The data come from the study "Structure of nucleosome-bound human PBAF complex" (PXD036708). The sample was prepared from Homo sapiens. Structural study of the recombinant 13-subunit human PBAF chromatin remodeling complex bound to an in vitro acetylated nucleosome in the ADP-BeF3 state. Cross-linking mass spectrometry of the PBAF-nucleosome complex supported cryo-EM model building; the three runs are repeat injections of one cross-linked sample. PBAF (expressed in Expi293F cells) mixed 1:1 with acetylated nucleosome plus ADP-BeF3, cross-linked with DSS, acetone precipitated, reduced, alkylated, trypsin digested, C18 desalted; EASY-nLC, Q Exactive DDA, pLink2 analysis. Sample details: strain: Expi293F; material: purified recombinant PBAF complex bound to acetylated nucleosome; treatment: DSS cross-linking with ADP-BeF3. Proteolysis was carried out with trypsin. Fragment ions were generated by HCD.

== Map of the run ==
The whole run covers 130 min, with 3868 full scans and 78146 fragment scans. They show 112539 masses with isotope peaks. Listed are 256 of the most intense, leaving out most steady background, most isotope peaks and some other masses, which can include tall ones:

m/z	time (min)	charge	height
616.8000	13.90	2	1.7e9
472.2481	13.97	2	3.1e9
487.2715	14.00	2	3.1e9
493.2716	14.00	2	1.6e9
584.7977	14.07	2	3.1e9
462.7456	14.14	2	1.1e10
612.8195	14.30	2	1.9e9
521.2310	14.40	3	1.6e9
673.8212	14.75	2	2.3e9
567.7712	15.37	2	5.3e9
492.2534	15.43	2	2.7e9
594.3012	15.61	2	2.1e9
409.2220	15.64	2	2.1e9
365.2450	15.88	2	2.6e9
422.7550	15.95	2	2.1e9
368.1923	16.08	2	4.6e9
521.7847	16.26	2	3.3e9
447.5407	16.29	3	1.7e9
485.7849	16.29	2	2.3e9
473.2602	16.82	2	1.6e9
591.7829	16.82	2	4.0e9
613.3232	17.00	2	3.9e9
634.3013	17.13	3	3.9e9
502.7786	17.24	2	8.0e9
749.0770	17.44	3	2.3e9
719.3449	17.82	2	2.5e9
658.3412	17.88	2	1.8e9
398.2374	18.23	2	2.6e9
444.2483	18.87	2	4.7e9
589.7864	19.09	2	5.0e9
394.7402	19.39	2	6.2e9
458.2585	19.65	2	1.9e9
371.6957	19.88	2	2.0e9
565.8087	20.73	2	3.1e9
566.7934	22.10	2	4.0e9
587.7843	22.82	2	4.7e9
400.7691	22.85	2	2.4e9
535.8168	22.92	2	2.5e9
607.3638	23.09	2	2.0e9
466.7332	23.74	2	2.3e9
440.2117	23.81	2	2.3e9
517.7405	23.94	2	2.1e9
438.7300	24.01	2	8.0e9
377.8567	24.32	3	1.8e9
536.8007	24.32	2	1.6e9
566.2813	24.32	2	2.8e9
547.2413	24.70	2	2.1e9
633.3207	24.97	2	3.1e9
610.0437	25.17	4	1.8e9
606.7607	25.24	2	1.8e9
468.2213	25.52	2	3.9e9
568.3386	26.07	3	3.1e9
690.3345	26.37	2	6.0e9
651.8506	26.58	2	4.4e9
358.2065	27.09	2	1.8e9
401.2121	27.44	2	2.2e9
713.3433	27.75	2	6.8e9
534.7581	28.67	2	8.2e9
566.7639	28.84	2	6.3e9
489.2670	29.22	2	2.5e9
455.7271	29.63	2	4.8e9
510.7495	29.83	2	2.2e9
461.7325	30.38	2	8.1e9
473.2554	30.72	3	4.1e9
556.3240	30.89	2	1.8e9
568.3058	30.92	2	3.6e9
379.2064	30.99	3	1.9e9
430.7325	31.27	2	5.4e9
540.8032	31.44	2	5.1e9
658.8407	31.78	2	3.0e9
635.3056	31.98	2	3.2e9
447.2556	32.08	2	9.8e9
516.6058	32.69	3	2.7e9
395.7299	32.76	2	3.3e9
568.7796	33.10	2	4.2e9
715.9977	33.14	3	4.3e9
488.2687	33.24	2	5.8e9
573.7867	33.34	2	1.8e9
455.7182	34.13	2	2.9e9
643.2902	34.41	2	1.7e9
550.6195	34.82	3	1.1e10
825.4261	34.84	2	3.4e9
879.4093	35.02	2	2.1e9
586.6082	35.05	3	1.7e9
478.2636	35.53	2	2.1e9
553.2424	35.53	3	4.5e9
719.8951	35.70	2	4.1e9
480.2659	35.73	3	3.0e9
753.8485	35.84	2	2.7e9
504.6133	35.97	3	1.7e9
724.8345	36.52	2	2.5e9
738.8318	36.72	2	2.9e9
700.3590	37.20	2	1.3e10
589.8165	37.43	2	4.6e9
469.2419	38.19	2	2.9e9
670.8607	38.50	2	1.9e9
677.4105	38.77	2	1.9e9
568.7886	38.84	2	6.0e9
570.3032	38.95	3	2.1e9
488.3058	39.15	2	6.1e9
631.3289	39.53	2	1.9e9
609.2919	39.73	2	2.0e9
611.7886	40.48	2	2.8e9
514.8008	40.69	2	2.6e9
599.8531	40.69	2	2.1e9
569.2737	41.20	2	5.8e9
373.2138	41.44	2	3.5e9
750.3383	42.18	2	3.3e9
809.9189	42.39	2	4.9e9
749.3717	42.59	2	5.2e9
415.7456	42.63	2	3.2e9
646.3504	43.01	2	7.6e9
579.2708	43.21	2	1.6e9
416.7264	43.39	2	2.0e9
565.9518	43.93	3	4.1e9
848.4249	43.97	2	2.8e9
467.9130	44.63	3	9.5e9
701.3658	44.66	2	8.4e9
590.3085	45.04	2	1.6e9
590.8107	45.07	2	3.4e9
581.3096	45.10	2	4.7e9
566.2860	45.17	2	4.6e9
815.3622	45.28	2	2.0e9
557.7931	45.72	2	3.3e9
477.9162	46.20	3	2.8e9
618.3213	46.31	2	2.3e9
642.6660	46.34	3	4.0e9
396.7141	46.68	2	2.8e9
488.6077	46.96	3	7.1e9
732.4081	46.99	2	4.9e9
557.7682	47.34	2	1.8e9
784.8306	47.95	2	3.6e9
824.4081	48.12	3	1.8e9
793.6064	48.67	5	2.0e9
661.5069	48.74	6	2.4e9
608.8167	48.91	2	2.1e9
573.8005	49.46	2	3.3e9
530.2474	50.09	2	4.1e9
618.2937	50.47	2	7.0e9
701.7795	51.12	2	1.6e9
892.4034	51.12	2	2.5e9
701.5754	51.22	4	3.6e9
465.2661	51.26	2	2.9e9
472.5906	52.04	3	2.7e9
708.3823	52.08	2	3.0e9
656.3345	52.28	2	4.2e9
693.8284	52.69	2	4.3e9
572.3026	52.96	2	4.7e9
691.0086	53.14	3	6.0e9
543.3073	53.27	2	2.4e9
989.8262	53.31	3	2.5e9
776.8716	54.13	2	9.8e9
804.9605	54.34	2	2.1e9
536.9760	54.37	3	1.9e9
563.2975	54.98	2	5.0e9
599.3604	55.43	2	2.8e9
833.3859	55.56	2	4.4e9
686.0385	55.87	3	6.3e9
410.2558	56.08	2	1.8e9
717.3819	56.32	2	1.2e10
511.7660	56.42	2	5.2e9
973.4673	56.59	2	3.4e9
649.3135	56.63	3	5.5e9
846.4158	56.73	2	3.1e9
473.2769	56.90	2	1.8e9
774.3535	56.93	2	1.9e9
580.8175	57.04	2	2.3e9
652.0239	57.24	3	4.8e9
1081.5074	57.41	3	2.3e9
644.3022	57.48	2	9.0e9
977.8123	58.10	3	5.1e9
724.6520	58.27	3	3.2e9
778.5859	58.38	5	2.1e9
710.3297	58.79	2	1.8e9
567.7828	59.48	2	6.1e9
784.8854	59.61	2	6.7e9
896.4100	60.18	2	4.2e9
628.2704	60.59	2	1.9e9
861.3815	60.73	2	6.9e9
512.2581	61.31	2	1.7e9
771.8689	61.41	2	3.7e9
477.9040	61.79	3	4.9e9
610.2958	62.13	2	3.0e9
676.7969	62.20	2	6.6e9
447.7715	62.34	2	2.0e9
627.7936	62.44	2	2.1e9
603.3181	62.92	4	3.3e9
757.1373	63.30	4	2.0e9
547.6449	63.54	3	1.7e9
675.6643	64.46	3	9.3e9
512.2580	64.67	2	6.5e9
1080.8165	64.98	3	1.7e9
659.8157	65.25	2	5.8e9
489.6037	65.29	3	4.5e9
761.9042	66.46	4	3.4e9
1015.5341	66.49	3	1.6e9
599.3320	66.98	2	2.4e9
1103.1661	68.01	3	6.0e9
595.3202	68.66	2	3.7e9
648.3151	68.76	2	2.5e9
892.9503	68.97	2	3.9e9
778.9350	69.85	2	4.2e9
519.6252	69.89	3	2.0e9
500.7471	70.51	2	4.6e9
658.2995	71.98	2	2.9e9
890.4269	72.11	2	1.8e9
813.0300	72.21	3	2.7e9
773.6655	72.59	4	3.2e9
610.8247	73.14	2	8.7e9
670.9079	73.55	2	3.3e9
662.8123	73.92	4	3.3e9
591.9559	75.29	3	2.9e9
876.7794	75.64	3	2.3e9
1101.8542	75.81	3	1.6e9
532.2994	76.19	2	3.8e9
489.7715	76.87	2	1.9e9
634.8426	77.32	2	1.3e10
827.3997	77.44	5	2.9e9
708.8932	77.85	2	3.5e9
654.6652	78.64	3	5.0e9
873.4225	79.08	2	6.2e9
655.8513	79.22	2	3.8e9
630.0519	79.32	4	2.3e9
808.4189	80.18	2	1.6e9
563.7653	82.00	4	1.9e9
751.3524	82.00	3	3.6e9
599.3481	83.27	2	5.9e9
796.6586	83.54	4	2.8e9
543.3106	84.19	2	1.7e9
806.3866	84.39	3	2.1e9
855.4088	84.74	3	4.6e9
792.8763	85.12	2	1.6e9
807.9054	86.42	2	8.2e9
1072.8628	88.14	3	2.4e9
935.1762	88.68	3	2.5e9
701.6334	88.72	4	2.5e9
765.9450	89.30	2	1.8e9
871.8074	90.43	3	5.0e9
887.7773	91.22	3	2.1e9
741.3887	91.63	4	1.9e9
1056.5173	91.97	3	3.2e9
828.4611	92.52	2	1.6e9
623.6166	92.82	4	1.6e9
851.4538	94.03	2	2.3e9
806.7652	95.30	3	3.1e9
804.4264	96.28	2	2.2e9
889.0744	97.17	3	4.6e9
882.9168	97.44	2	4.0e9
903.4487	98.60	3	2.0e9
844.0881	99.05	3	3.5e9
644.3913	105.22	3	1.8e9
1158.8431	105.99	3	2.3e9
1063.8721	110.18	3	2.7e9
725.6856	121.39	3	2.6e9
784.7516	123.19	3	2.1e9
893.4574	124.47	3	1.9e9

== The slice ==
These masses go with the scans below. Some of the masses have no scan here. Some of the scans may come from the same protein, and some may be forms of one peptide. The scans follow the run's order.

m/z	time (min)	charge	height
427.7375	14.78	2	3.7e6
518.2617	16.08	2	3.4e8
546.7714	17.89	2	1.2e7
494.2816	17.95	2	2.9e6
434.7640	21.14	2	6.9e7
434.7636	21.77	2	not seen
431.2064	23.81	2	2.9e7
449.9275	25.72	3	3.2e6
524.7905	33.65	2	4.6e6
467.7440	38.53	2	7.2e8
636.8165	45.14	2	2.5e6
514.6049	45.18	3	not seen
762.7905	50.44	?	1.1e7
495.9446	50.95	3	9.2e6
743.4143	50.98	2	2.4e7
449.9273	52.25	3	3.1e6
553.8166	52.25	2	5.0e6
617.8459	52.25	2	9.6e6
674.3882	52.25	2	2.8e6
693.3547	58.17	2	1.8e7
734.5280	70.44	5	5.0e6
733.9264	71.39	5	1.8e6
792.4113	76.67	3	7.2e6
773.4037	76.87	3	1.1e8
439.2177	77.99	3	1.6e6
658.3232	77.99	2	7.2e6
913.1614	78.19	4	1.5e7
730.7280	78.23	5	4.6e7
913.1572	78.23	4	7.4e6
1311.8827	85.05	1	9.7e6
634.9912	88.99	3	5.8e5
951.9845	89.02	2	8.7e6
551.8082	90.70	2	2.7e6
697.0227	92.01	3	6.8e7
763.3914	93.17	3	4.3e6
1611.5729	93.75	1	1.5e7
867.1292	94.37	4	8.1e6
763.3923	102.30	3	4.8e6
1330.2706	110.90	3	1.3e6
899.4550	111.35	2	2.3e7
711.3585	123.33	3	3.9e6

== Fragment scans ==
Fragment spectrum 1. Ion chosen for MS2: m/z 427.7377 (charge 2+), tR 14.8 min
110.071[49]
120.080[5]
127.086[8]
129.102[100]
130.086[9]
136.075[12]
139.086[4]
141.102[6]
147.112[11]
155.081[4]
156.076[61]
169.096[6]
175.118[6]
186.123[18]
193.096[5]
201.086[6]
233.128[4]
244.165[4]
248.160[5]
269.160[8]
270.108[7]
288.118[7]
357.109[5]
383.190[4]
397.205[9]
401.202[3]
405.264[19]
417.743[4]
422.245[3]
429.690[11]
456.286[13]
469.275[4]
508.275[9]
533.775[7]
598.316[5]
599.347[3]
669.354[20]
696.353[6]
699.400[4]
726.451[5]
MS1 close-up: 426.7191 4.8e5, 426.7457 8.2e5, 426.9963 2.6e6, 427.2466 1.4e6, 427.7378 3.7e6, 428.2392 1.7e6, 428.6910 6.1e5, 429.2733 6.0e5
Possible sequences:
  GKAESLIH [99%]
Source protein: PHD finger protein 10 (PHF10, Q8WUB8)
Annotation:
156.076,y1
110.071,imm H
669.354,y6
186.123,b2
269.160,y2
288.118,internal-AES
270.108,internal-AES-H2O
169.096,b2-NH3
598.316,y5
699.400,b7
469.275,y4
401.202,internal-AESL

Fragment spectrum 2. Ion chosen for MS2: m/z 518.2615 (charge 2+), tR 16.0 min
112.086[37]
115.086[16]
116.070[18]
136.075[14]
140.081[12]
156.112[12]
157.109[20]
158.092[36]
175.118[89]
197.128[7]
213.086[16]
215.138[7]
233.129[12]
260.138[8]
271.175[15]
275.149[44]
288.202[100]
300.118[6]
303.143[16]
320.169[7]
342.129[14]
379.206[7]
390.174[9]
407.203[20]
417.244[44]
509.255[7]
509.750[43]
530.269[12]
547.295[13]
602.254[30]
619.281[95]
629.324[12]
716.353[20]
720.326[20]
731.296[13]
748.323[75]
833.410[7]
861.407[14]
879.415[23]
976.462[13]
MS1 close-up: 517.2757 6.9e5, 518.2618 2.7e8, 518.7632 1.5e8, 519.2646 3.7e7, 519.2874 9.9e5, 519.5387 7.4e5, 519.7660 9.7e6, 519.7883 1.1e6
Possible sequences:
  RYSPDELR [99%]
Source protein: PHD finger protein 10 (PHF10, Q8WUB8)
Annotation:
288.202,y2
619.281,b5
175.118,y1
748.323,b6
417.244,y3
509.750,p-NH3++
112.086,imm R-NH3
158.092,y1-NH3
602.254,b5-NH3
879.415,y7
407.203,b3
716.353,y6
720.326,a6
157.109,y1-H2O
213.086,internal-PD
303.143,b2-NH3
271.175,y2-NH3
136.075,imm Y
861.407,b7
342.129,internal-PDE
731.296,b6-NH3
629.324,y5
390.174,b3-NH3
833.410,a7
379.206,a3
509.255,p-H2O++
320.169,b2
300.118,internal-SPD

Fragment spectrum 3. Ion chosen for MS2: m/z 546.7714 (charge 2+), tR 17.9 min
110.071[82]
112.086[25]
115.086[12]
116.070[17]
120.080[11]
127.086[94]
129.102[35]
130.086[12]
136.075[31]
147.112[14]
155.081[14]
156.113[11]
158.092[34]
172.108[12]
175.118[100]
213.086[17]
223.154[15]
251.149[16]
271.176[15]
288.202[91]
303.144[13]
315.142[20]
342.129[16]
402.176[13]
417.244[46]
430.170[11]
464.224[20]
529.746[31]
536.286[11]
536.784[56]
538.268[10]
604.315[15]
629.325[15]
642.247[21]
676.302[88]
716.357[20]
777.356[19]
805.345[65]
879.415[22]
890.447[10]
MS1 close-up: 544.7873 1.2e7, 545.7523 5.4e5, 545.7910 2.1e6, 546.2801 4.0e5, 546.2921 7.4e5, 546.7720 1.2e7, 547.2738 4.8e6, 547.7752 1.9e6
Against scan 2, this peptide measures about 57.02 Da heavier. Shared peaks include scan 2's y1, y2, y3, y5, y6 and y7. Moved by the same mass: that scan's b3 to 464.224, b5 to 676.302, b6 to 805.345.
Possible sequences:
  [Carbamidomethyl]-RYSPDELR [85%]
Source protein: PHD finger protein 10 (PHF10, Q8WUB8)
Annotation:
175.118,y1
288.202,y2
676.302,b5
805.345,b6
417.244,y3
158.092,y1-NH3
136.075,imm Y
112.086,imm R-NH3
879.415,y7
464.224,b3
716.357,y6
213.086,internal-PD
342.129,internal-PDE
271.176,y2-NH3
629.325,y5

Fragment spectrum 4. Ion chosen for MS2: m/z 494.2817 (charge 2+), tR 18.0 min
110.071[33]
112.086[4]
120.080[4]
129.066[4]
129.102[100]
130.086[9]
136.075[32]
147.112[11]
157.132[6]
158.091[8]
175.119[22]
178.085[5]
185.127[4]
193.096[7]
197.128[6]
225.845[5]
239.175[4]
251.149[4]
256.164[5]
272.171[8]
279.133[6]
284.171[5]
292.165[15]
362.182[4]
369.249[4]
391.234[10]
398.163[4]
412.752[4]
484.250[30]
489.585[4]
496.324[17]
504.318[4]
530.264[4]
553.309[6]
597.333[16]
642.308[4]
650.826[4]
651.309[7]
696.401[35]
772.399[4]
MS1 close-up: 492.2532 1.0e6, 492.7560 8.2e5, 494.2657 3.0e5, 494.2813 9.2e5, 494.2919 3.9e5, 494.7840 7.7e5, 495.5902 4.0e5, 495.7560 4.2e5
Possible sequences:
  YKVLPT[Dehydrated]ER [60%]
  YKVLPTE[Dehydrated]R [30%]
Source protein: PHD finger protein 10 (PHF10, Q8WUB8)
Annotation, assuming the first:
696.401,y6
136.075,imm Y
484.250,y4
175.119,y1
597.333,y5
292.165,b2
391.234,b3
158.091,y1-NH3
412.752,y7++
112.086,imm R-NH3
504.318,b4

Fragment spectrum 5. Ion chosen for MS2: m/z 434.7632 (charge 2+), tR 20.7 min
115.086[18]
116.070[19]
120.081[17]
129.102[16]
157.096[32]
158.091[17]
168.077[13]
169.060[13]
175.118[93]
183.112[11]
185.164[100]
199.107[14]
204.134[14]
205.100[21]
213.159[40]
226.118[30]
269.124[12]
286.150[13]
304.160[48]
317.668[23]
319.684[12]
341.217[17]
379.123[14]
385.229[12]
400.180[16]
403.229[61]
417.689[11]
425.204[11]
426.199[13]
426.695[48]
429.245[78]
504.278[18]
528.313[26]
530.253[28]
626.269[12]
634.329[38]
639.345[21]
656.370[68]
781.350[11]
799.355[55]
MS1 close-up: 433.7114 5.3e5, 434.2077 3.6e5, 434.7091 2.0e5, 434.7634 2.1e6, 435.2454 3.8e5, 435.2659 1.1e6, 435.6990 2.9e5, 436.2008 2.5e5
Possible sequences:
  VIQVPQGK [99%]
Source protein: PHD finger protein 10 (PHF10, Q8WUB8)
Annotation:
185.164,a2
429.245,y4
656.370,y6
213.159,b2
528.313,y5
639.345,y6-NH3
341.217,b3
129.102,y1-H2O
204.134,y2
385.229,y7++

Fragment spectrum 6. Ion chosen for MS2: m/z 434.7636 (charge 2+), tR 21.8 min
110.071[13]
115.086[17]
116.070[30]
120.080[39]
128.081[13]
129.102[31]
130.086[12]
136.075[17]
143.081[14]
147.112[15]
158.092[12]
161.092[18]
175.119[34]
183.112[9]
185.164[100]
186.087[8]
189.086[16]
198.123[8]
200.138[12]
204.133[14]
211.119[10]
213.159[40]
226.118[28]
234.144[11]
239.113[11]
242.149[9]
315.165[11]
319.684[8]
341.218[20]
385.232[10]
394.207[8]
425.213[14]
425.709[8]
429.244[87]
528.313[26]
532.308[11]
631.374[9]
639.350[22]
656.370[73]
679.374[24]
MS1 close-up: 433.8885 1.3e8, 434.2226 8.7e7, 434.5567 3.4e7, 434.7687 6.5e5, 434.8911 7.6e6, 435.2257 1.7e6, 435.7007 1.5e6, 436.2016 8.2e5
Same precursor as scan 5. Shared peaks include scan 5's b2, b3, y2, y4, y5, y6 and y7++.
Possible sequences:
  VIQVPQGK [99%]
Source protein: PHD finger protein 10 (PHF10, Q8WUB8)
Annotation:
185.164,a2
429.244,y4
656.370,y6
213.159,b2
129.102,y1-H2O
226.118,internal-PQ
528.313,y5
639.350,y6-NH3
341.218,b3
147.112,y1
204.133,y2
130.086,y1-NH3
158.092,internal-QG-CO
315.165,y3-NH3
385.232,y7++
242.149,internal-IQ
186.087,internal-QG
198.123,internal-PQ-CO

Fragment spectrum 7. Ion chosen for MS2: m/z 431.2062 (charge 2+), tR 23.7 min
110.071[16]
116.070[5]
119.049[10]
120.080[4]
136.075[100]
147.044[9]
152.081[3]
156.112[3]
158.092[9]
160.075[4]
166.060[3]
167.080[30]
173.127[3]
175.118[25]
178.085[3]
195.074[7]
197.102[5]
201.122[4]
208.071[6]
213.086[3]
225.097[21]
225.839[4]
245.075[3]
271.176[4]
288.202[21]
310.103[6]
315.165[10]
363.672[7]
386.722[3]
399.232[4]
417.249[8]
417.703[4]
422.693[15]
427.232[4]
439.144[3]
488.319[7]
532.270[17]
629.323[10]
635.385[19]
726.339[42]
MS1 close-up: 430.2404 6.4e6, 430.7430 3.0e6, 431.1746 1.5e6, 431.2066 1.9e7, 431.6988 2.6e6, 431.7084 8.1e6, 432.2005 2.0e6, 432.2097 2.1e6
Possible sequences: no confident match

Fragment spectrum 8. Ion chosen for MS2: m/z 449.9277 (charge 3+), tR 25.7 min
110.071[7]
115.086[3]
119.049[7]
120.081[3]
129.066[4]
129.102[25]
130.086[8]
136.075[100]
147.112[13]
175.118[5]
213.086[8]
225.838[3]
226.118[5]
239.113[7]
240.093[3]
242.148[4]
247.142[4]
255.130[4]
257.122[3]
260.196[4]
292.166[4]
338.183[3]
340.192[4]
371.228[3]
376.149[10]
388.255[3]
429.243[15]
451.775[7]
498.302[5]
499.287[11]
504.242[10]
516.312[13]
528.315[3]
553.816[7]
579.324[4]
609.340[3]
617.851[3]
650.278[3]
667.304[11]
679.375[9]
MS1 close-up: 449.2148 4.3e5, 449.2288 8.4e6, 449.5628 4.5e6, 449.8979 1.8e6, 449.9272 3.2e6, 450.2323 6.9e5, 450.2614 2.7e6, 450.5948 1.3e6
Against scan 6, the neutral mass is about 479.25 Da heavier. The peaks in common include that scan's y1, y4 and y5.
Possible sequences:
  LQTHVIQVPQGK [99%]
Source protein: PHD finger protein 10 (PHF10, Q8WUB8)
Annotation:
129.102,y1-H2O
429.243,y4
147.112,y1
130.086,y1-NH3
553.816,y10++
110.071,imm H
242.148,b2
579.324,b5
609.340,y11-NH3++
617.851,y11++
528.315,y5

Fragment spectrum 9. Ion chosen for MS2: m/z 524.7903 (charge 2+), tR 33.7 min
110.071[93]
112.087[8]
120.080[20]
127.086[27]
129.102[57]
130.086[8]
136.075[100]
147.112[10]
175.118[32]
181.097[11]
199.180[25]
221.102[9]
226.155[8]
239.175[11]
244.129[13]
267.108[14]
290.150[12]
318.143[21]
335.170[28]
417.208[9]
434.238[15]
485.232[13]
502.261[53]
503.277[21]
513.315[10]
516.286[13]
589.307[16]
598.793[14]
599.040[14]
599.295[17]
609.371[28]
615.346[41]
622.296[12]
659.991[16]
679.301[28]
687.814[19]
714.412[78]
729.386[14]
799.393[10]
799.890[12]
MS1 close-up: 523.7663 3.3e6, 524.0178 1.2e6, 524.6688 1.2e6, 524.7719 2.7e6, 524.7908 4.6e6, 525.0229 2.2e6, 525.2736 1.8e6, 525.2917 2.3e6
Possible sequences:
  [Carbamyl]-YKVLPTER [60%]
  YK[Carbamyl]VLPTER [25%]
Source protein: PHD finger protein 10 (PHF10, Q8WUB8)
Annotation, assuming the first:
136.075,imm Y
714.412,y6
502.261,y4
615.346,y5
175.118,y1
335.170,b2
318.143,b2-NH3
434.238,b3
485.232,y4-NH3
417.208,b3-NH3
112.087,imm R-NH3

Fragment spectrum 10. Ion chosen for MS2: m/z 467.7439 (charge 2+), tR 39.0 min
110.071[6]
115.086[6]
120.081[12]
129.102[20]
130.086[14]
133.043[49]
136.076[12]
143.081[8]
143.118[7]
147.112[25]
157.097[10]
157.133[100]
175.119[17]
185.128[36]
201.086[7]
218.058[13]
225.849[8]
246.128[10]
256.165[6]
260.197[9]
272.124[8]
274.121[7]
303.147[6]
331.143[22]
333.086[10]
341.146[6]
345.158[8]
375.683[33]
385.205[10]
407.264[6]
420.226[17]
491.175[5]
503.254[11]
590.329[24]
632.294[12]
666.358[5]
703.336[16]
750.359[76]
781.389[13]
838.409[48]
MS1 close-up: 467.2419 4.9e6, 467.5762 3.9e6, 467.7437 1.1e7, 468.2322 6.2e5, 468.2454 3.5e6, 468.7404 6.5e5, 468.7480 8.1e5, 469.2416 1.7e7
Possible sequences:
  AIC[Carbamidomethyl]GIC[Carbamidomethyl]LK [98%]
Source protein: PHD finger protein 10 (PHF10, Q8WUB8)
Annotation:
157.133,a2
750.359,y6
133.043,imm C(cam)
185.128,b2
375.683,y6++
147.112,y1
590.329,y5
331.143,internal-IC[Carbamidomethyl]G
129.102,y1-H2O
420.226,y3
130.086,y1-NH3
218.058,internal-C[Carbamidomethyl]G
246.128,internal-IC[Carbamidomethyl]-CO
260.197,y2
345.158,b3
274.121,internal-IC[Carbamidomethyl]
491.175,internal-C[Carbamidomethyl]GIC[Carbamidomethyl]

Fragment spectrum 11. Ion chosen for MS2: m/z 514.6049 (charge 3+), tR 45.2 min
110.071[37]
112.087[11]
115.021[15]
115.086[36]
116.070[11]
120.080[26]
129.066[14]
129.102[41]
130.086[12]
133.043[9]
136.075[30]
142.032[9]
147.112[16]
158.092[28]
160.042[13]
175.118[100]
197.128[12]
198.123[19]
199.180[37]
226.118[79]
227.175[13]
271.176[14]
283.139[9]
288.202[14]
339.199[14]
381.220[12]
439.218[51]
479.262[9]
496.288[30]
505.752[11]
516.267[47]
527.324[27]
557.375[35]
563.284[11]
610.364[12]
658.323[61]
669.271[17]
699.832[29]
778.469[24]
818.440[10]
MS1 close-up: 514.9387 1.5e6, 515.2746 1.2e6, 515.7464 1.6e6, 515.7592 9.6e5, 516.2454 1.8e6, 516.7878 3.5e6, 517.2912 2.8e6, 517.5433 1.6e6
Possible sequences: no reliable match

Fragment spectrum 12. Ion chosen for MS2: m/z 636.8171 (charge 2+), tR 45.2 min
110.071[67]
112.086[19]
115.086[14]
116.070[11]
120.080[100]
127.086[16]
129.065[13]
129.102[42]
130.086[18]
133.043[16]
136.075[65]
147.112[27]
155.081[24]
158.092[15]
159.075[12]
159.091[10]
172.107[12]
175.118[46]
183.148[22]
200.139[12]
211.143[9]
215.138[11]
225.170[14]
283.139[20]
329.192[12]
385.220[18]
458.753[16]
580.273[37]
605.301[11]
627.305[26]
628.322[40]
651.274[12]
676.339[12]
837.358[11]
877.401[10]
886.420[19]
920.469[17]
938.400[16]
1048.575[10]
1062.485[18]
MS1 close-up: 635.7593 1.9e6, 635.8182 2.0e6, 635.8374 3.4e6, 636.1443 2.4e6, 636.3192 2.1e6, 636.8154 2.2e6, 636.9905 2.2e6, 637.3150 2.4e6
Possible sequences:
  IPGQFQEYYK [60%]
Source protein: PHD finger protein 10 (PHF10, Q8WUB8), if the peptide is right
Annotation:
120.080,imm F
136.075,imm Y
129.102,y1-H2O
580.273,y9++
147.112,y1
183.148,a2
283.139,internal-PGQ
1062.485,y8
130.086,y1-NH3
877.401,y6
211.143,b2

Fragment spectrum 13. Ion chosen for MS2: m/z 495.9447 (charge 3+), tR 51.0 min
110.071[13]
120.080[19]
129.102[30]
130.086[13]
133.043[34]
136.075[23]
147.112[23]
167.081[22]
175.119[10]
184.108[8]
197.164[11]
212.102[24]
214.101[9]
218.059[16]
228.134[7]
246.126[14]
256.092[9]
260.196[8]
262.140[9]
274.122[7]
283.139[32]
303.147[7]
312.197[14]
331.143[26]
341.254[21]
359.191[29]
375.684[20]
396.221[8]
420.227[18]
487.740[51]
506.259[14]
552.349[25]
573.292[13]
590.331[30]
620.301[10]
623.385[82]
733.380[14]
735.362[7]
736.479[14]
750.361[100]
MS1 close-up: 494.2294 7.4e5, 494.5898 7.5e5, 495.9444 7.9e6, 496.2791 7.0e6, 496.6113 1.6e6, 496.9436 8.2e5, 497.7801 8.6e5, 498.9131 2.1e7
Compared with scan 10, this peptide measures about 551.34 Da heavier. The peaks in common include scan 10's y1, y2, y3, y5, y6 and y6++.
Possible sequences:
  KVIPNAIC[Carbamidomethyl]GIC[Carbamidomethyl]LK [99%]
Source protein: PHD finger protein 10 (PHF10, Q8WUB8)
Annotation:
750.361,y6
623.385,b6
133.043,imm C(cam)
283.139,internal-PNA
590.331,y5
129.102,y1-H2O
331.143,internal-IC[Carbamidomethyl]G
552.349,b5
212.102,internal-PN
147.112,y1
341.254,b3
375.684,y6++
420.227,y3
218.059,internal-C[Carbamidomethyl]G
246.126,internal-IC[Carbamidomethyl]-CO
312.197,b6++
573.292,y10++
130.086,y1-NH3
260.196,y2
184.108,internal-PN-CO
396.221,internal-IPNA
274.122,internal-IC[Carbamidomethyl]

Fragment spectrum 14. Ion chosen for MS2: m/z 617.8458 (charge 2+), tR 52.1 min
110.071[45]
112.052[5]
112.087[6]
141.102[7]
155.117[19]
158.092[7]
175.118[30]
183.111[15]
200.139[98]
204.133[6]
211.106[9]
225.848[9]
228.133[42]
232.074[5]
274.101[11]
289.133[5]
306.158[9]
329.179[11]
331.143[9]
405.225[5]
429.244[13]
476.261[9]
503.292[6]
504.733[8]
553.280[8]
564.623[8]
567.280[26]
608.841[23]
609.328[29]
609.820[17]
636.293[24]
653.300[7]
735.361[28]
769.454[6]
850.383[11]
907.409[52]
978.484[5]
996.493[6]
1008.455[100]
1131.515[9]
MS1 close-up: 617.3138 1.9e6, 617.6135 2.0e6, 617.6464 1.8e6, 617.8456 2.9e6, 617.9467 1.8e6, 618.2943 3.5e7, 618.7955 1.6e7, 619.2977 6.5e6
Possible sequences:
  QTHVIQVPQGK [45%]
Source protein: PHD finger protein 10 (PHF10, Q8WUB8), if the peptide is right
Annotation:
110.071,imm H
609.328,p-NH3++
608.841,p-H2O++
429.244,y4
769.454,y7
204.133,y2
503.292,y9++

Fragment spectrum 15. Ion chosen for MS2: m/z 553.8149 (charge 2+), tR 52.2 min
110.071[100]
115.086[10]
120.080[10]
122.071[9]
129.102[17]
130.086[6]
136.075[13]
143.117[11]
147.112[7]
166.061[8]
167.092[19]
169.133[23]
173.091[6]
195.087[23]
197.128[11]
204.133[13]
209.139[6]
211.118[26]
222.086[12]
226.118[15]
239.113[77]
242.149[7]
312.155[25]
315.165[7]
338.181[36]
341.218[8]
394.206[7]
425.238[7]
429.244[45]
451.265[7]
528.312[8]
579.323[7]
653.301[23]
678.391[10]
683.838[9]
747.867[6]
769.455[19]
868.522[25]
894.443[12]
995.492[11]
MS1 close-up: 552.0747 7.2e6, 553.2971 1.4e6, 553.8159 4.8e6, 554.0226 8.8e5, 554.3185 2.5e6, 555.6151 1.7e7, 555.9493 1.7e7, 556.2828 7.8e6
Relative to scan 6, the neutral mass is about 238.10 Da heavier. The peaks in common include scan 6's y1, y2, y4 and y5. Shifted by that mass: scan 6's b2 to 451.265 (b4 here), b3 to 579.323 (b5 here).
Possible sequences:
  THVIQVPQGK [99%]
Source protein: PHD finger protein 10 (PHF10, Q8WUB8)
Annotation:
110.071,imm H
239.113,b2
429.244,y4
338.181,b3
211.118,a2
868.522,y8
169.133,internal-VP-CO
769.455,y7
129.102,y1-H2O
226.118,internal-PQ
204.133,y2
197.128,internal-VP
678.391,b6
341.218,internal-VIQ
528.312,y5
242.149,internal-IQ
315.165,y3-NH3
579.323,b5
451.265,b4
147.112,y1
130.086,y1-NH3

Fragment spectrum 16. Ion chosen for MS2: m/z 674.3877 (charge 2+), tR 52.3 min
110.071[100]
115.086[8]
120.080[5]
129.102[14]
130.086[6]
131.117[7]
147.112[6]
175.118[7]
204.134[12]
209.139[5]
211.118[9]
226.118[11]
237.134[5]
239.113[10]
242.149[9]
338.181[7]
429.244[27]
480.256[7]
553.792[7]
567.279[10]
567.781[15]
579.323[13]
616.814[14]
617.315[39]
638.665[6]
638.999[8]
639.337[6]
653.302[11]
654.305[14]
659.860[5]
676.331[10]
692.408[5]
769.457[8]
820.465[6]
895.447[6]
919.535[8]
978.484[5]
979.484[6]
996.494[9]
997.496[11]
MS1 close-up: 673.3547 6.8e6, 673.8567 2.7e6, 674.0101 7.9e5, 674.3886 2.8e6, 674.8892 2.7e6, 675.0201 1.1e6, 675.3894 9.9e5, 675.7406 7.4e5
The same neutral mass as scan 8, in a different charge state, but 27 min later. The peaks in common include that scan's b2, b5, y1 and y4.
Possible sequences:
  LQTHVIQVPQGK [99%]
Source protein: PHD finger protein 10 (PHF10, Q8WUB8)
Annotation:
110.071,imm H
429.244,y4
129.102,y1-H2O
579.323,b5
204.134,y2
226.118,internal-PQ
239.113,internal-TH
242.149,b2
211.118,internal-TH-CO
919.535,b8
769.457,y7
480.256,b4
338.181,internal-THV
820.465,b7
147.112,y1
130.086,y1-NH3
692.408,b6
237.134,internal-HV
209.139,internal-HV-CO

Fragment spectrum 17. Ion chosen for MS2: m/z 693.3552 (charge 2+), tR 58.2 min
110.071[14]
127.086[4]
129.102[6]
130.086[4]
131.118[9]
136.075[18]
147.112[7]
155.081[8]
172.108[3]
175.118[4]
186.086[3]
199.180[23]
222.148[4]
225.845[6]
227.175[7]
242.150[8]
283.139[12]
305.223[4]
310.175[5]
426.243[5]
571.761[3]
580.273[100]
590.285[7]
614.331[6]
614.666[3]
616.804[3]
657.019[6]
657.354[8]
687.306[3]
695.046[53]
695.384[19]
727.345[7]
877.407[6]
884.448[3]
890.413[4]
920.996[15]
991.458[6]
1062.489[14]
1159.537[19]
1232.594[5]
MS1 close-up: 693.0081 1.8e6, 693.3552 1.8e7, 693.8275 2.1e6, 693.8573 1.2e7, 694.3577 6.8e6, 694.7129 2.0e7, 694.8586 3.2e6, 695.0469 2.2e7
Possible sequences:
  LIPGQFQEYYK [99%]
Source protein: PHD finger protein 10 (PHF10, Q8WUB8)
Annotation:
580.273,y9++
199.180,a2
1159.537,y9
136.075,imm Y
1062.489,y8
283.139,internal-PGQ
155.081,internal-PG
227.175,b2
147.112,y1
129.102,y1-H2O
877.407,y6
310.175,y2
127.086,internal-PG-CO
130.086,y1-NH3
186.086,internal-GQ
687.306,internal-PGQFQE
571.761,y9-NH3++

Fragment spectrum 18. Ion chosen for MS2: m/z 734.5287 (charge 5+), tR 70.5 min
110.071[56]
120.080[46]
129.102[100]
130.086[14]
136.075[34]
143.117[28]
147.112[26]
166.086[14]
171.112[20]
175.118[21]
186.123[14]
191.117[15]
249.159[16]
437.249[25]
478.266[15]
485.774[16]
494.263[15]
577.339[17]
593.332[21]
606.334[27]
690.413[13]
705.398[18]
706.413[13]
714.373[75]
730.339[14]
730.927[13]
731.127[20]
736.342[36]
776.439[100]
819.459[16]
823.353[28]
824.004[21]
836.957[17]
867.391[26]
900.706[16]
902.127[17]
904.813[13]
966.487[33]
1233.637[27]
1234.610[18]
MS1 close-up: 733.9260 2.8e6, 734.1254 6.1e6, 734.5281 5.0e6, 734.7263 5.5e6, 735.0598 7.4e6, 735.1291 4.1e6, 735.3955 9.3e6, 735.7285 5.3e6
Possible sequences:
  GKAESLIHC[Carbamidomethyl]SQC[Carbamidomethyl]ENSGHPSC[Carbamidomethyl]LDMTM[Oxidation]ELVSMIK as its M+3 isotope [55%]
  GKAESLIHC[Carbamidomethyl]SQC[Carbamidomethyl]ENSGHPSC[Carbamidomethyl]LDM[Oxidation]TMELVSMIK as its M+3 isotope [30%]
Source protein: PHD finger protein 10 (PHF10, Q8WUB8)
Annotation, assuming the first:
129.102,y1-H2O
110.071,imm H
120.080,b3-H2O++
966.487,y8
823.353,b22+++
147.112,y1
577.339,y5
900.706,b24+++
819.459,y7
478.266,y4
186.123,b2
730.339,p-H2O^5
130.086,y1-NH3
690.413,y6

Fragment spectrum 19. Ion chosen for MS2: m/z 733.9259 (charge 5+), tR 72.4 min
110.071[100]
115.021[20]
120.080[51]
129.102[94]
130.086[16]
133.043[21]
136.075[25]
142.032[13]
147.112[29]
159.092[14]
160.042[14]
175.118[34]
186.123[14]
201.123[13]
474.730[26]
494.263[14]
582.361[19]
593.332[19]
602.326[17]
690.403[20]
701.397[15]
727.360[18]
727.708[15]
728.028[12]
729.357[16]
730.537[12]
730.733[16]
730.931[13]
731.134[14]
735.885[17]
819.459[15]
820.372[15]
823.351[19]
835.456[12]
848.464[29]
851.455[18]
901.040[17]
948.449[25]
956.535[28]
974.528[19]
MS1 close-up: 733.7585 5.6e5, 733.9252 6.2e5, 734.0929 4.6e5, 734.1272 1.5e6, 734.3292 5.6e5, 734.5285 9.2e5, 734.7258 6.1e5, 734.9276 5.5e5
Possible sequences:
  GKAESLIHC[Carbamidomethyl]SQC[Carbamidomethyl]ENSGHPSC[Carbamidomethyl]LDMTMELVSM[Oxidation]IK [60%]
Source protein: PHD finger protein 10 (PHF10, Q8WUB8), if the peptide is right
Annotation:
110.071,imm H
129.102,y1-H2O
120.080,b3-H2O++
147.112,y1
133.043,imm C(cam)
823.351,b22+++
593.332,y5
130.086,y1-NH3
186.123,b2
494.263,y4
835.456,y7

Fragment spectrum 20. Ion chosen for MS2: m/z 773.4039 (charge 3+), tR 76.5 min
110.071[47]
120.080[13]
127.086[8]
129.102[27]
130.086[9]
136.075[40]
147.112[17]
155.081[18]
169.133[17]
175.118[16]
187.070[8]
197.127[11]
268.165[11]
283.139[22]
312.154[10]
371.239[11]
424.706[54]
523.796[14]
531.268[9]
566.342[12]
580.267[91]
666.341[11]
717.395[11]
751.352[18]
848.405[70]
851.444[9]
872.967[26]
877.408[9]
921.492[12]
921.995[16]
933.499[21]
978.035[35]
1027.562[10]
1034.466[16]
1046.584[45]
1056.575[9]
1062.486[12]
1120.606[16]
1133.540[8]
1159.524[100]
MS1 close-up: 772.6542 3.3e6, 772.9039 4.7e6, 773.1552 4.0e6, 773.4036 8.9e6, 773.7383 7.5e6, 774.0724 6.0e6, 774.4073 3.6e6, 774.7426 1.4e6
Against scan 17, this peptide measures about 932.49 Da heavier. Recurring here: that scan's y1, y6, y8 and y9++.
Possible sequences:
  TKVSSYPVALIPGQFQEYYK [90%]
Source protein: PHD finger protein 10 (PHF10, Q8WUB8)
Annotation:
580.267,y9++
1046.584,b10
136.075,imm Y
129.102,y1-H2O
283.139,internal-PGQ
933.499,b9
155.081,internal-PG
169.133,internal-PV-CO
147.112,y1
523.796,b10++
120.080,imm F
1062.486,y8
268.165,internal-PVA
666.341,b6
197.127,internal-PV
130.086,y1-NH3
877.408,y6
127.086,internal-PG-CO

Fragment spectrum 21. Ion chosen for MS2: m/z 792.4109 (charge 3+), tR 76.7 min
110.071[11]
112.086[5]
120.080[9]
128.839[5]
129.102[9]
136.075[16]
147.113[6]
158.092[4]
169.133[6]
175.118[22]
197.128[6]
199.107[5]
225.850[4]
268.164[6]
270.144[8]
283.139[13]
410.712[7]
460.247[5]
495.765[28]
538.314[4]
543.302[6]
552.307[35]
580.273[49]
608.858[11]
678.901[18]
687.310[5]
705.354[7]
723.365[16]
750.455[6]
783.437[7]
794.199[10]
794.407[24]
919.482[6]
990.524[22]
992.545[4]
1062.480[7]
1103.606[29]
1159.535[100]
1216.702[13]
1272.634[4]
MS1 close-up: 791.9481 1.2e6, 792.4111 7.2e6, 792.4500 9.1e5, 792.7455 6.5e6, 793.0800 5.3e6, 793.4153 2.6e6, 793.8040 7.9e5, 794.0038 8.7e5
Possible sequences:
  TK[Carbamidomethyl]VSSYPVALIPGQFQEYYK [30%]
  [Carbamidomethyl]-TKVSSYPVALIPGQFQEYYK [5%]
Source protein: PHD finger protein 10 (PHF10, Q8WUB8), if the peptide is right
Annotation, assuming the first:
1159.535,y9
580.273,y9++
552.307,b10++
1103.606,b10
495.765,b9++
990.524,b9
136.075,imm Y
723.365,b6
283.139,internal-PGQ
120.080,imm F
129.102,y1-H2O
270.144,b2-NH3
1062.480,y8
705.354,b6-H2O
410.712,b7++
169.133,internal-PV-CO
147.113,y1
197.128,internal-PV
268.164,internal-PVA
919.482,b8
543.302,b10-H2O++
460.247,b8++
687.310,internal-PGQFQE

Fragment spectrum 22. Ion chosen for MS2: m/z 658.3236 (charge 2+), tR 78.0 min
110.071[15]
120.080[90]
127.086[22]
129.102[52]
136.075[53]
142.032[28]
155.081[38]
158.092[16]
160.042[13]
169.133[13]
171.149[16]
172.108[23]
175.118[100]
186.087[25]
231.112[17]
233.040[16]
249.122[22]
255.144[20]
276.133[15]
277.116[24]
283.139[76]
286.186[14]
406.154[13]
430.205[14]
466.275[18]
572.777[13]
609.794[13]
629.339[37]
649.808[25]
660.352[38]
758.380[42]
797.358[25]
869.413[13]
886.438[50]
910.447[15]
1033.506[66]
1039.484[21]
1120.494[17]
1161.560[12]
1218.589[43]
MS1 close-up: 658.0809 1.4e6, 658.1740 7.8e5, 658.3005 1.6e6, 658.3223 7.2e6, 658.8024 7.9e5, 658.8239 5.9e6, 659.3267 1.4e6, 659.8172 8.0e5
Possible sequences:
  PGQFQEYYKR [99%]
Source protein: PHD finger protein 10 (PHF10, Q8WUB8)
Annotation:
175.118,y1
120.080,imm F
283.139,b3
1033.506,y7
136.075,imm Y
886.438,y6
1218.589,y9
758.380,y5
155.081,b2
629.339,y4
186.087,internal-GQ
649.808,p-NH3++
127.086,a2
255.144,a3
466.275,y3
158.092,y1-NH3
276.133,internal-QF
286.186,y2-NH3
430.205,b4
609.794,y9++
869.413,y6-NH3
572.777,y8-NH3++
1161.560,y8

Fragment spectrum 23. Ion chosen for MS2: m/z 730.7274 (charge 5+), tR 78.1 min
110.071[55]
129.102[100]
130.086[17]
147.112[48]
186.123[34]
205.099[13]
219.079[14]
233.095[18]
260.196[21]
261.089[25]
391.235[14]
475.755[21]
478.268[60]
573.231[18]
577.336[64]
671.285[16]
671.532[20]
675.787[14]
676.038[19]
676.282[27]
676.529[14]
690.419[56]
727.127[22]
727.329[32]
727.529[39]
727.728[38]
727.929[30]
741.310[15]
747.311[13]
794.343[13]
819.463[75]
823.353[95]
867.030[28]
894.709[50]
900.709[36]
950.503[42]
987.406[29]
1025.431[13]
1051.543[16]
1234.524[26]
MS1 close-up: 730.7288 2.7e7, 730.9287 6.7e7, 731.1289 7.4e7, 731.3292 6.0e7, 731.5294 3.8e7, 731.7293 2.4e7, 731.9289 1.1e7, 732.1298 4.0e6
Possible sequences:
  GKAESLIHC[Carbamidomethyl]SQC[Carbamidomethyl]ENSGHPSC[Carbamidomethyl]LDMTMELVSMIK [90%]
Source protein: PHD finger protein 10 (PHF10, Q8WUB8)
Annotation:
129.102,y1-H2O
823.353,b22+++
819.463,y7
577.336,y5
478.268,y4
690.419,y6
110.071,imm H
147.112,y1
950.503,y8
727.529,p-NH3^5 M+1
727.728,p-NH3^5 M+2
900.709,b24+++
186.123,b2
727.329,p-NH3^5
727.929,p-NH3^5 M+3
987.406,b26+++
867.030,b23+++
1234.524,b22++
261.089,internal-ME
727.127,p-H2O^5
475.755,y8++
260.196,y2
233.095,internal-MT
573.231,internal-PSC[Carbamidomethyl]LD
130.086,y1-NH3
1051.543,y9
391.235,y3
219.079,internal-SM
205.099,internal-MT-CO
747.311,b20+++

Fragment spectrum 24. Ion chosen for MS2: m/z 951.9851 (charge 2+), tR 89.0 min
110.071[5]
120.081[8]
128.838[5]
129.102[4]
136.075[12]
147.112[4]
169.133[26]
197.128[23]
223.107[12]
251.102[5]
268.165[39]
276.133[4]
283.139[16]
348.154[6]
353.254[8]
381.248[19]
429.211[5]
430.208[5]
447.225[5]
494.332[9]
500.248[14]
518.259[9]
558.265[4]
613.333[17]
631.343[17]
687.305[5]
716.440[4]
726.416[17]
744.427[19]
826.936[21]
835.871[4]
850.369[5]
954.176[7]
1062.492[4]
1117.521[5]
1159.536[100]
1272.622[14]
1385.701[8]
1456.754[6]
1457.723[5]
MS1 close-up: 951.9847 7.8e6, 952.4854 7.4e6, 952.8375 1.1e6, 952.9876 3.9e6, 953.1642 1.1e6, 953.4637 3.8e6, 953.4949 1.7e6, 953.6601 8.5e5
Against scan 20, the neutral mass is about 415.23 Da lighter. The peaks in common include that scan's y1 and y8. Shifted by that mass: scan 20's b6 to 251.102 (b2 here), b9 to 518.259 (b5 here), b10 to 631.343 (b6 here).
Possible sequences:
  SYPVALIPGQFQEYYK [99%]
Source protein: PHD finger protein 10 (PHF10, Q8WUB8)
Annotation:
1159.536,y9
268.165,internal-PVA
169.133,internal-PV-CO
197.128,internal-PV
826.936,y14++
744.427,b7
381.248,internal-PVAL
613.333,b6-H2O
631.343,b6
726.416,b7-H2O
283.139,internal-PGQ
1272.622,y10
500.248,b5-H2O
136.075,imm Y
223.107,a2
494.332,internal-PVALI
518.259,b5
120.081,imm F
1385.701,y11
348.154,b3
1456.754,y12
447.225,b4
429.211,b4-H2O
430.208,internal-PGQF
251.102,b2
687.305,internal-PGQFQE
558.265,internal-PGQFQ
147.112,y1
1062.492,y8
276.133,internal-QF
129.102,y1-H2O

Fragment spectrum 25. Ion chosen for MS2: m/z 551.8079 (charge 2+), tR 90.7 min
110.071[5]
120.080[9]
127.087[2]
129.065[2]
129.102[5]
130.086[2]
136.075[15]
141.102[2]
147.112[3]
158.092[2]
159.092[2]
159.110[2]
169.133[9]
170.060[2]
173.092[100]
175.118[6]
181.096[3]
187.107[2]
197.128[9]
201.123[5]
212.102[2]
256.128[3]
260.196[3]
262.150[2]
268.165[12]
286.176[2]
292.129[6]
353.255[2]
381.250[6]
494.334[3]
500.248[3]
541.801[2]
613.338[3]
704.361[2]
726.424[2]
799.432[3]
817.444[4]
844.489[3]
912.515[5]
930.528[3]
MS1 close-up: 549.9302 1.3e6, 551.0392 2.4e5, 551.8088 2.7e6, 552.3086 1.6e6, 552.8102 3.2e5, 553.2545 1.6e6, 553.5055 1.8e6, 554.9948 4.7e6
Possible sequences:
  VSSYPVALIPG [75%]
Source protein: PHD finger protein 10 (PHF10, Q8WUB8), if the peptide is right
Annotation:
173.092,y2
136.075,imm Y
268.165,y3-H2O
169.133,internal-PV-CO
197.128,internal-PV
381.250,y4-H2O
912.515,b9-H2O
817.444,b8
494.334,internal-PVALI
799.432,b8-H2O
930.528,b9
256.128,b3-H2O
187.107,b2
286.176,y3
704.361,b7

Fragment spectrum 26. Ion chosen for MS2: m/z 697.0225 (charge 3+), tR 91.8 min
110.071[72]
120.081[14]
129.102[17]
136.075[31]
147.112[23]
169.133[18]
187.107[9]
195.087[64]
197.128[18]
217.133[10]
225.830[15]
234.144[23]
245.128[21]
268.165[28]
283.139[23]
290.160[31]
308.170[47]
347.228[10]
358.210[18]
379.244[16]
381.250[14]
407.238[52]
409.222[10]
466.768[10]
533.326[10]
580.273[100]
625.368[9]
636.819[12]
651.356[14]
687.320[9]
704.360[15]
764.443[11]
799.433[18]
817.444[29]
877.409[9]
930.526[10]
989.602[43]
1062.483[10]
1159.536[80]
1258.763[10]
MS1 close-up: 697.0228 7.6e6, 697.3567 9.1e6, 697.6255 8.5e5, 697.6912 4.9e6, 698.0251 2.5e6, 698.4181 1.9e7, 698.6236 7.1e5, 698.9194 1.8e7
Relative to scan 24, this peptide measures about 186.09 Da heavier. The peaks in common include that scan's y1, y8 and y9. Shifted by that mass: scan 24's b5 to 704.360 (b7 here), b6 to 817.444 (b8 here), b7 to 930.526 (b9 here).
Possible sequences:
  VSSYPVALIPGQFQEYYK [90%]
Source protein: PHD finger protein 10 (PHF10, Q8WUB8)
Annotation:
580.273,y9++
1159.536,y9
136.075,imm Y
817.444,b8
268.165,internal-PVA
283.139,internal-PGQ
147.112,y1
799.433,b8-H2O
129.102,y1-H2O
704.360,b7
120.081,imm F
381.250,internal-PVAL
636.819,y10++
1062.483,y8
930.526,b9
187.107,b2
877.409,y6

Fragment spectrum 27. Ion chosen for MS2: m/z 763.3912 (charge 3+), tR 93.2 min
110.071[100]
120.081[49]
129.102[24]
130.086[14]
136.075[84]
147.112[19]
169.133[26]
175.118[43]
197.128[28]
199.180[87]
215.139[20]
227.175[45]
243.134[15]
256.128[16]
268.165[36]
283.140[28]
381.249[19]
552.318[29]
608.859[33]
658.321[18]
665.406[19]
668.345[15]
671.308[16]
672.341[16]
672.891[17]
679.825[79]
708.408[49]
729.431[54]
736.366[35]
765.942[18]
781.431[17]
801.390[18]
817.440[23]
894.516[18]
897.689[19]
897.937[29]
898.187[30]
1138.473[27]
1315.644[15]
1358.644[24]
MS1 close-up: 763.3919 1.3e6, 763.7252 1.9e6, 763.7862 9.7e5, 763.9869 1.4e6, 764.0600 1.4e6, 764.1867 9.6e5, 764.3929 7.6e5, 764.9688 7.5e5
Possible sequences:
  VSSYPVALIPGQFQEYYK[Carbamyl]R [25%]
Source protein: PHD finger protein 10 (PHF10, Q8WUB8), if the peptide is right
Annotation:
136.075,imm Y
679.825,y10++
120.081,imm F
175.118,y1
268.165,internal-PVA
736.366,y11++
283.140,internal-PGQ
1358.644,y10
817.440,b8
381.249,internal-PVAL
801.390,y5
672.341,y4
671.308,y10-NH3++
256.128,b3-H2O

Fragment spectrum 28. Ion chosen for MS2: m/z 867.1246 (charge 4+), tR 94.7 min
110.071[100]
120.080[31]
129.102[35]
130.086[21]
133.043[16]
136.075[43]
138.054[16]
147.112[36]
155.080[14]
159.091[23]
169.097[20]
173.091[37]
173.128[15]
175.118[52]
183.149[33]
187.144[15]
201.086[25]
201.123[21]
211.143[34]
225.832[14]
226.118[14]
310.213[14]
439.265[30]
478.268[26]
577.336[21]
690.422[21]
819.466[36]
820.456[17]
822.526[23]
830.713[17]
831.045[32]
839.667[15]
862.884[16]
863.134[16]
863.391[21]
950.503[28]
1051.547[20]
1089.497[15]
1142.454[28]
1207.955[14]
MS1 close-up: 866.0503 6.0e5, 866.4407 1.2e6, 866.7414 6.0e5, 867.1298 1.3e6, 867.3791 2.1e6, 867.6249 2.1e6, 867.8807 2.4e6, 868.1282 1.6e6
Compared with scan 23, the neutral mass is about 184.13 Da lighter. Recurring here: that scan's y1, y4, y5, y6, y7, y8 and y9. Moved by the same mass, divided by the ion's charge: that scan's b22++ to 1142.454 (b20++ here).
Possible sequences:
  AESLIHC[Carbamidomethyl]SQC[Carbamidomethyl]EN[Deamidated]SGHPSC[Carbamidomethyl]LDMTMELVSMIK [65%]
  AESLIHC[Carbamidomethyl]SQ[Deamidated]C[Carbamidomethyl]ENSGHPSC[Carbamidomethyl]LDMTMELVSMIK [10%]
Source protein: PHD finger protein 10 (PHF10, Q8WUB8), if the peptide is right
Annotation, assuming the first:
110.071,imm H
173.091,a2
819.466,y7
147.112,y1
129.102,y1-H2O
950.503,y8
1142.454,b20++
478.268,y4
201.086,b2
690.422,y6
201.123,internal-SL
130.086,y1-NH3
577.336,y5
1051.547,y9
133.043,imm C(cam)
173.128,internal-SL-CO

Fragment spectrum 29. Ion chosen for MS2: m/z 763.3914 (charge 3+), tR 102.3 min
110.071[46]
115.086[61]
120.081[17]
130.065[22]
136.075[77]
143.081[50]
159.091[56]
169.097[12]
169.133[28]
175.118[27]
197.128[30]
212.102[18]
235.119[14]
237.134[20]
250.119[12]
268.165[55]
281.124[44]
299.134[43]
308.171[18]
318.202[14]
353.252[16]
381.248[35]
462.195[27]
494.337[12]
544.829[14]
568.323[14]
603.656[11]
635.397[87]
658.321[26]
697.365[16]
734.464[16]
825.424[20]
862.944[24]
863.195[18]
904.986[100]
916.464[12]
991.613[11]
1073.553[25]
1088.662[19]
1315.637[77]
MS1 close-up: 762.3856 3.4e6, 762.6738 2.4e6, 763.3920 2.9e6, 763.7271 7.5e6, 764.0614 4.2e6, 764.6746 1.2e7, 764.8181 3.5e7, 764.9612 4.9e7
Possible sequences:
  [Carbamyl]-VSSYPVALIPGQFQEYYKR [40%]
Source protein: PHD finger protein 10 (PHF10, Q8WUB8), if the peptide is right
Annotation:
904.986,y15++
1315.637,y10
136.075,imm Y
115.086,a1
268.165,internal-PVA
143.081,b1
299.134,b3-H2O
381.248,internal-PVAL
197.128,internal-PV
169.133,internal-PV-CO
175.118,y1
462.195,b4-H2O
658.321,y10++
1073.553,y18++
212.102,b2-H2O
120.081,imm F

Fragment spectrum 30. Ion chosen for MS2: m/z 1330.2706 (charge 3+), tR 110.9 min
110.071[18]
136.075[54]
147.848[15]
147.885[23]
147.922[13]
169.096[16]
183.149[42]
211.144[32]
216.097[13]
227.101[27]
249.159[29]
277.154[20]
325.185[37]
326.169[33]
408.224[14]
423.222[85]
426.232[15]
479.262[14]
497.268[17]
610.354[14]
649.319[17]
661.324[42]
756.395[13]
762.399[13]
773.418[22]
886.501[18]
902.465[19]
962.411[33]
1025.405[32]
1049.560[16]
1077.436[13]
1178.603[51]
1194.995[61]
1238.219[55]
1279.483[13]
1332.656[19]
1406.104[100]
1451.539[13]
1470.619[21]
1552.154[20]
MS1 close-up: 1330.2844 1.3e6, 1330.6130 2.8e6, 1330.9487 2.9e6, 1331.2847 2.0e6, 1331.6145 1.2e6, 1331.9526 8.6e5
Possible sequences:
  YLPLNTALYEPPLDPELPALDSDGDSDDGEDGRGDEK [90%]
Source protein: PHD finger protein 10 (PHF10, Q8WUB8)
Annotation:
1406.104,y27++
423.222,internal-PPLD
1194.995,y23++
1238.219,y35+++
136.075,imm Y
1178.603,b10
183.149,internal-LP-CO
661.324,y6
325.185,internal-PLN
326.169,internal-PLD
962.411,y9
211.144,internal-LP
1025.405,y20++
249.159,a2
227.101,internal-EP
773.418,b7
1470.619,y28++
277.154,b2
1552.154,y29++
886.501,b8
497.268,internal-PLNTA
649.319,internal-PPLDPE
169.096,internal-PA
1049.560,b9
426.232,internal-PLNT
610.354,internal-PLNTAL
216.097,internal-NT
1279.483,y12
1451.539,y14
1077.436,y10
756.395,b7-NH3

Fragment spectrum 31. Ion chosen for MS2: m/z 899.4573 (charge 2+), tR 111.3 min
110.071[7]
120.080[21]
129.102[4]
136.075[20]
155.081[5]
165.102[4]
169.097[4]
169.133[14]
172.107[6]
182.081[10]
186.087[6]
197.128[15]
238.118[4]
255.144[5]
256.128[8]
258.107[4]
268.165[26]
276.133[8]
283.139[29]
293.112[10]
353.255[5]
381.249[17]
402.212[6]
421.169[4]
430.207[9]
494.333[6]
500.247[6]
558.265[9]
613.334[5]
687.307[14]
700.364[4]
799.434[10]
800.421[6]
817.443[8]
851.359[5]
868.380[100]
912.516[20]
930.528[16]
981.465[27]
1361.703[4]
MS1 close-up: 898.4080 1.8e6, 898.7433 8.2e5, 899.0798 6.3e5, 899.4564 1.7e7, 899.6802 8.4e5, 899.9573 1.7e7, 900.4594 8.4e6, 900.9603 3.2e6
Relative to scan 26, this peptide measures about 291.15 Da lighter. The peaks in common include scan 26's b8 and b9. Shifted by that mass: scan 26's y9 to 868.380 (y7 here).
Possible sequences:
  VSSYPVALIPGQFQEY [90%]
Source protein: PHD finger protein 10 (PHF10, Q8WUB8)
Annotation:
868.380,y7
283.139,internal-PGQ
981.465,y8
268.165,internal-PVA
120.080,imm F
912.516,b9-H2O
136.075,imm Y
381.249,internal-PVAL
930.528,b9
197.128,internal-PV
687.307,internal-PGQFQE
169.133,internal-PV-CO
799.434,b8-H2O
182.081,y1
293.112,y2-H2O
430.207,internal-PGQF
558.265,internal-PGQFQ
276.133,internal-QF
817.443,b8
256.128,b3-H2O
494.333,internal-PVALI
186.087,internal-GQ
155.081,internal-PG
851.359,y7-NH3
421.169,y3-H2O
169.097,b2-H2O
258.107,internal-QE
1361.703,y12

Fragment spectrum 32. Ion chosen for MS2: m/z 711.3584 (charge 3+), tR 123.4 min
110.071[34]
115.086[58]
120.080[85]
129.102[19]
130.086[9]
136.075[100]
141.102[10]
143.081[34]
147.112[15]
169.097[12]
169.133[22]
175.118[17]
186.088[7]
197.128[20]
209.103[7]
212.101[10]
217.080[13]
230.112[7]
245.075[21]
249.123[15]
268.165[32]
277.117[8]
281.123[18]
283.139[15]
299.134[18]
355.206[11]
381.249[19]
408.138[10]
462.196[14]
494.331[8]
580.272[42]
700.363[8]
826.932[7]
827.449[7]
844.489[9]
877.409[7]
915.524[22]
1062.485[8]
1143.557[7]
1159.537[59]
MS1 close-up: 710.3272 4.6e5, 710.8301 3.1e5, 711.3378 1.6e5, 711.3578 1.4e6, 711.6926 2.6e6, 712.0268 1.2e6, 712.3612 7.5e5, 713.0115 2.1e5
Possible sequences:
  [Carbamyl]-VSSYPVALIPGQFQEYYK [40%]
Source protein: PHD finger protein 10 (PHF10, Q8WUB8), if the peptide is right
Annotation:
136.075,imm Y
120.080,imm F
1159.537,y9
115.086,a1
580.272,y9++
143.081,b1
268.165,internal-PVA
169.133,internal-PV-CO
197.128,internal-PV
381.249,internal-PVAL
129.102,y1-H2O
299.134,b3-H2O
283.139,internal-PGQ
147.112,y1
462.196,b4-H2O
212.101,b2-H2O
130.086,y1-NH3
1062.485,y8
494.331,internal-PVALI
826.932,y14++
230.112,b2
877.409,y6
186.088,internal-GQ

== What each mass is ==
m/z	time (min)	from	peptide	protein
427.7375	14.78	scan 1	GKAESLIH	PHF10
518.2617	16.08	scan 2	RYSPDELR	PHF10
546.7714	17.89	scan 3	[Carbamidomethyl]-RYSPDELR	PHF10
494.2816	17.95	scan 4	YKVLPT[Dehydrated]ER (site uncertain)	PHF10
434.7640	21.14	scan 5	VIQVPQGK	PHF10
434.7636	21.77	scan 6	VIQVPQGK	PHF10
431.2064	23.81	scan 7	unknown	-
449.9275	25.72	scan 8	LQTHVIQVPQGK	PHF10
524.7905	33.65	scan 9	[Carbamyl]-YKVLPTER (site uncertain)	PHF10
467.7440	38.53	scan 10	AIC[Carbamidomethyl]GIC[Carbamidomethyl]LK	PHF10
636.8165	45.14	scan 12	IPGQFQEYYK (uncertain)	PHF10, if the peptide is right
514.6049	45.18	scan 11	unknown	-
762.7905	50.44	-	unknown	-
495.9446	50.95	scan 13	KVIPNAIC[Carbamidomethyl]GIC[Carbamidomethyl]LK	PHF10
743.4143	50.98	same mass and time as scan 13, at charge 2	KVIPNAIC[Carbamidomethyl]GIC[Carbamidomethyl]LK	PHF10
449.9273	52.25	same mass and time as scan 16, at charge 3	LQTHVIQVPQGK	PHF10
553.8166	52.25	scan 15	THVIQVPQGK	PHF10
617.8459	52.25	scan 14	QTHVIQVPQGK (only a guess)	PHF10, if the peptide is right
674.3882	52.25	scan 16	LQTHVIQVPQGK	PHF10
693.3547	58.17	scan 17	LIPGQFQEYYK	PHF10
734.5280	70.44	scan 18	GKAESLIHC[Carbamidomethyl]SQC[Carbamidomethyl]ENSGHPSC[Carbamidomethyl]LDMTM[Oxidation]ELVSMIK as its M+3 isotope (site uncertain)	PHF10
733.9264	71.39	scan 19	GKAESLIHC[Carbamidomethyl]SQC[Carbamidomethyl]ENSGHPSC[Carbamidomethyl]LDMTMELVSM[Oxidation]IK (uncertain)	PHF10, if the peptide is right
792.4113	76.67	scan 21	TK[Carbamidomethyl]VSSYPVALIPGQFQEYYK (only a guess)	PHF10, if the peptide is right
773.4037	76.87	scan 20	TKVSSYPVALIPGQFQEYYK	PHF10
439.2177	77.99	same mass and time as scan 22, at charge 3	PGQFQEYYKR	PHF10
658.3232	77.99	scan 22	PGQFQEYYKR	PHF10
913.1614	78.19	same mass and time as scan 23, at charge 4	GKAESLIHC[Carbamidomethyl]SQC[Carbamidomethyl]ENSGHPSC[Carbamidomethyl]LDMTMELVSMIK	PHF10
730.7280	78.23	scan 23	GKAESLIHC[Carbamidomethyl]SQC[Carbamidomethyl]ENSGHPSC[Carbamidomethyl]LDMTMELVSMIK	PHF10
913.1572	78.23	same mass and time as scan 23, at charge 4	GKAESLIHC[Carbamidomethyl]SQC[Carbamidomethyl]ENSGHPSC[Carbamidomethyl]LDMTMELVSMIK	PHF10
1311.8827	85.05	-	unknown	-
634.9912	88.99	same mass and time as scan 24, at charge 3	SYPVALIPGQFQEYYK	PHF10
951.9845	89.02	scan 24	SYPVALIPGQFQEYYK	PHF10
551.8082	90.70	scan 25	VSSYPVALIPG (uncertain)	PHF10, if the peptide is right
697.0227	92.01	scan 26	VSSYPVALIPGQFQEYYK	PHF10
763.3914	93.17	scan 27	VSSYPVALIPGQFQEYYK[Carbamyl]R (only a guess)	PHF10, if the peptide is right
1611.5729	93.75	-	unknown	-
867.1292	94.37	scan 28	AESLIHC[Carbamidomethyl]SQC[Carbamidomethyl]EN[Deamidated]SGHPSC[Carbamidomethyl]LDMTMELVSMIK (uncertain)	PHF10, if the peptide is right
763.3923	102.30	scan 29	[Carbamyl]-VSSYPVALIPGQFQEYYKR (only a guess)	PHF10, if the peptide is right
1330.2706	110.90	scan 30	YLPLNTALYEPPLDPELPALDSDGDSDDGEDGRGDEK	PHF10
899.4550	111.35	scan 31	VSSYPVALIPGQFQEY	PHF10
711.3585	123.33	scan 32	[Carbamyl]-VSSYPVALIPGQFQEYYK (only a guess)	PHF10, if the peptide is right

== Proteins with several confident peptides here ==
- Scans 1, 2, 3, 4, 5, 6, 8, 9, 10, 13, 15, 16, 17, 18, 20, 22, 23, 24, 26, 30 and 31: 16 peptides of PHD finger protein 10 (PHF10, Q8WUB8). These scans cover residues 228-312, 373-385 and 393-424 of its 498 residues. Scans 12, 14, 19, 21, 25, 27, 28, 29 and 32 may belong here too.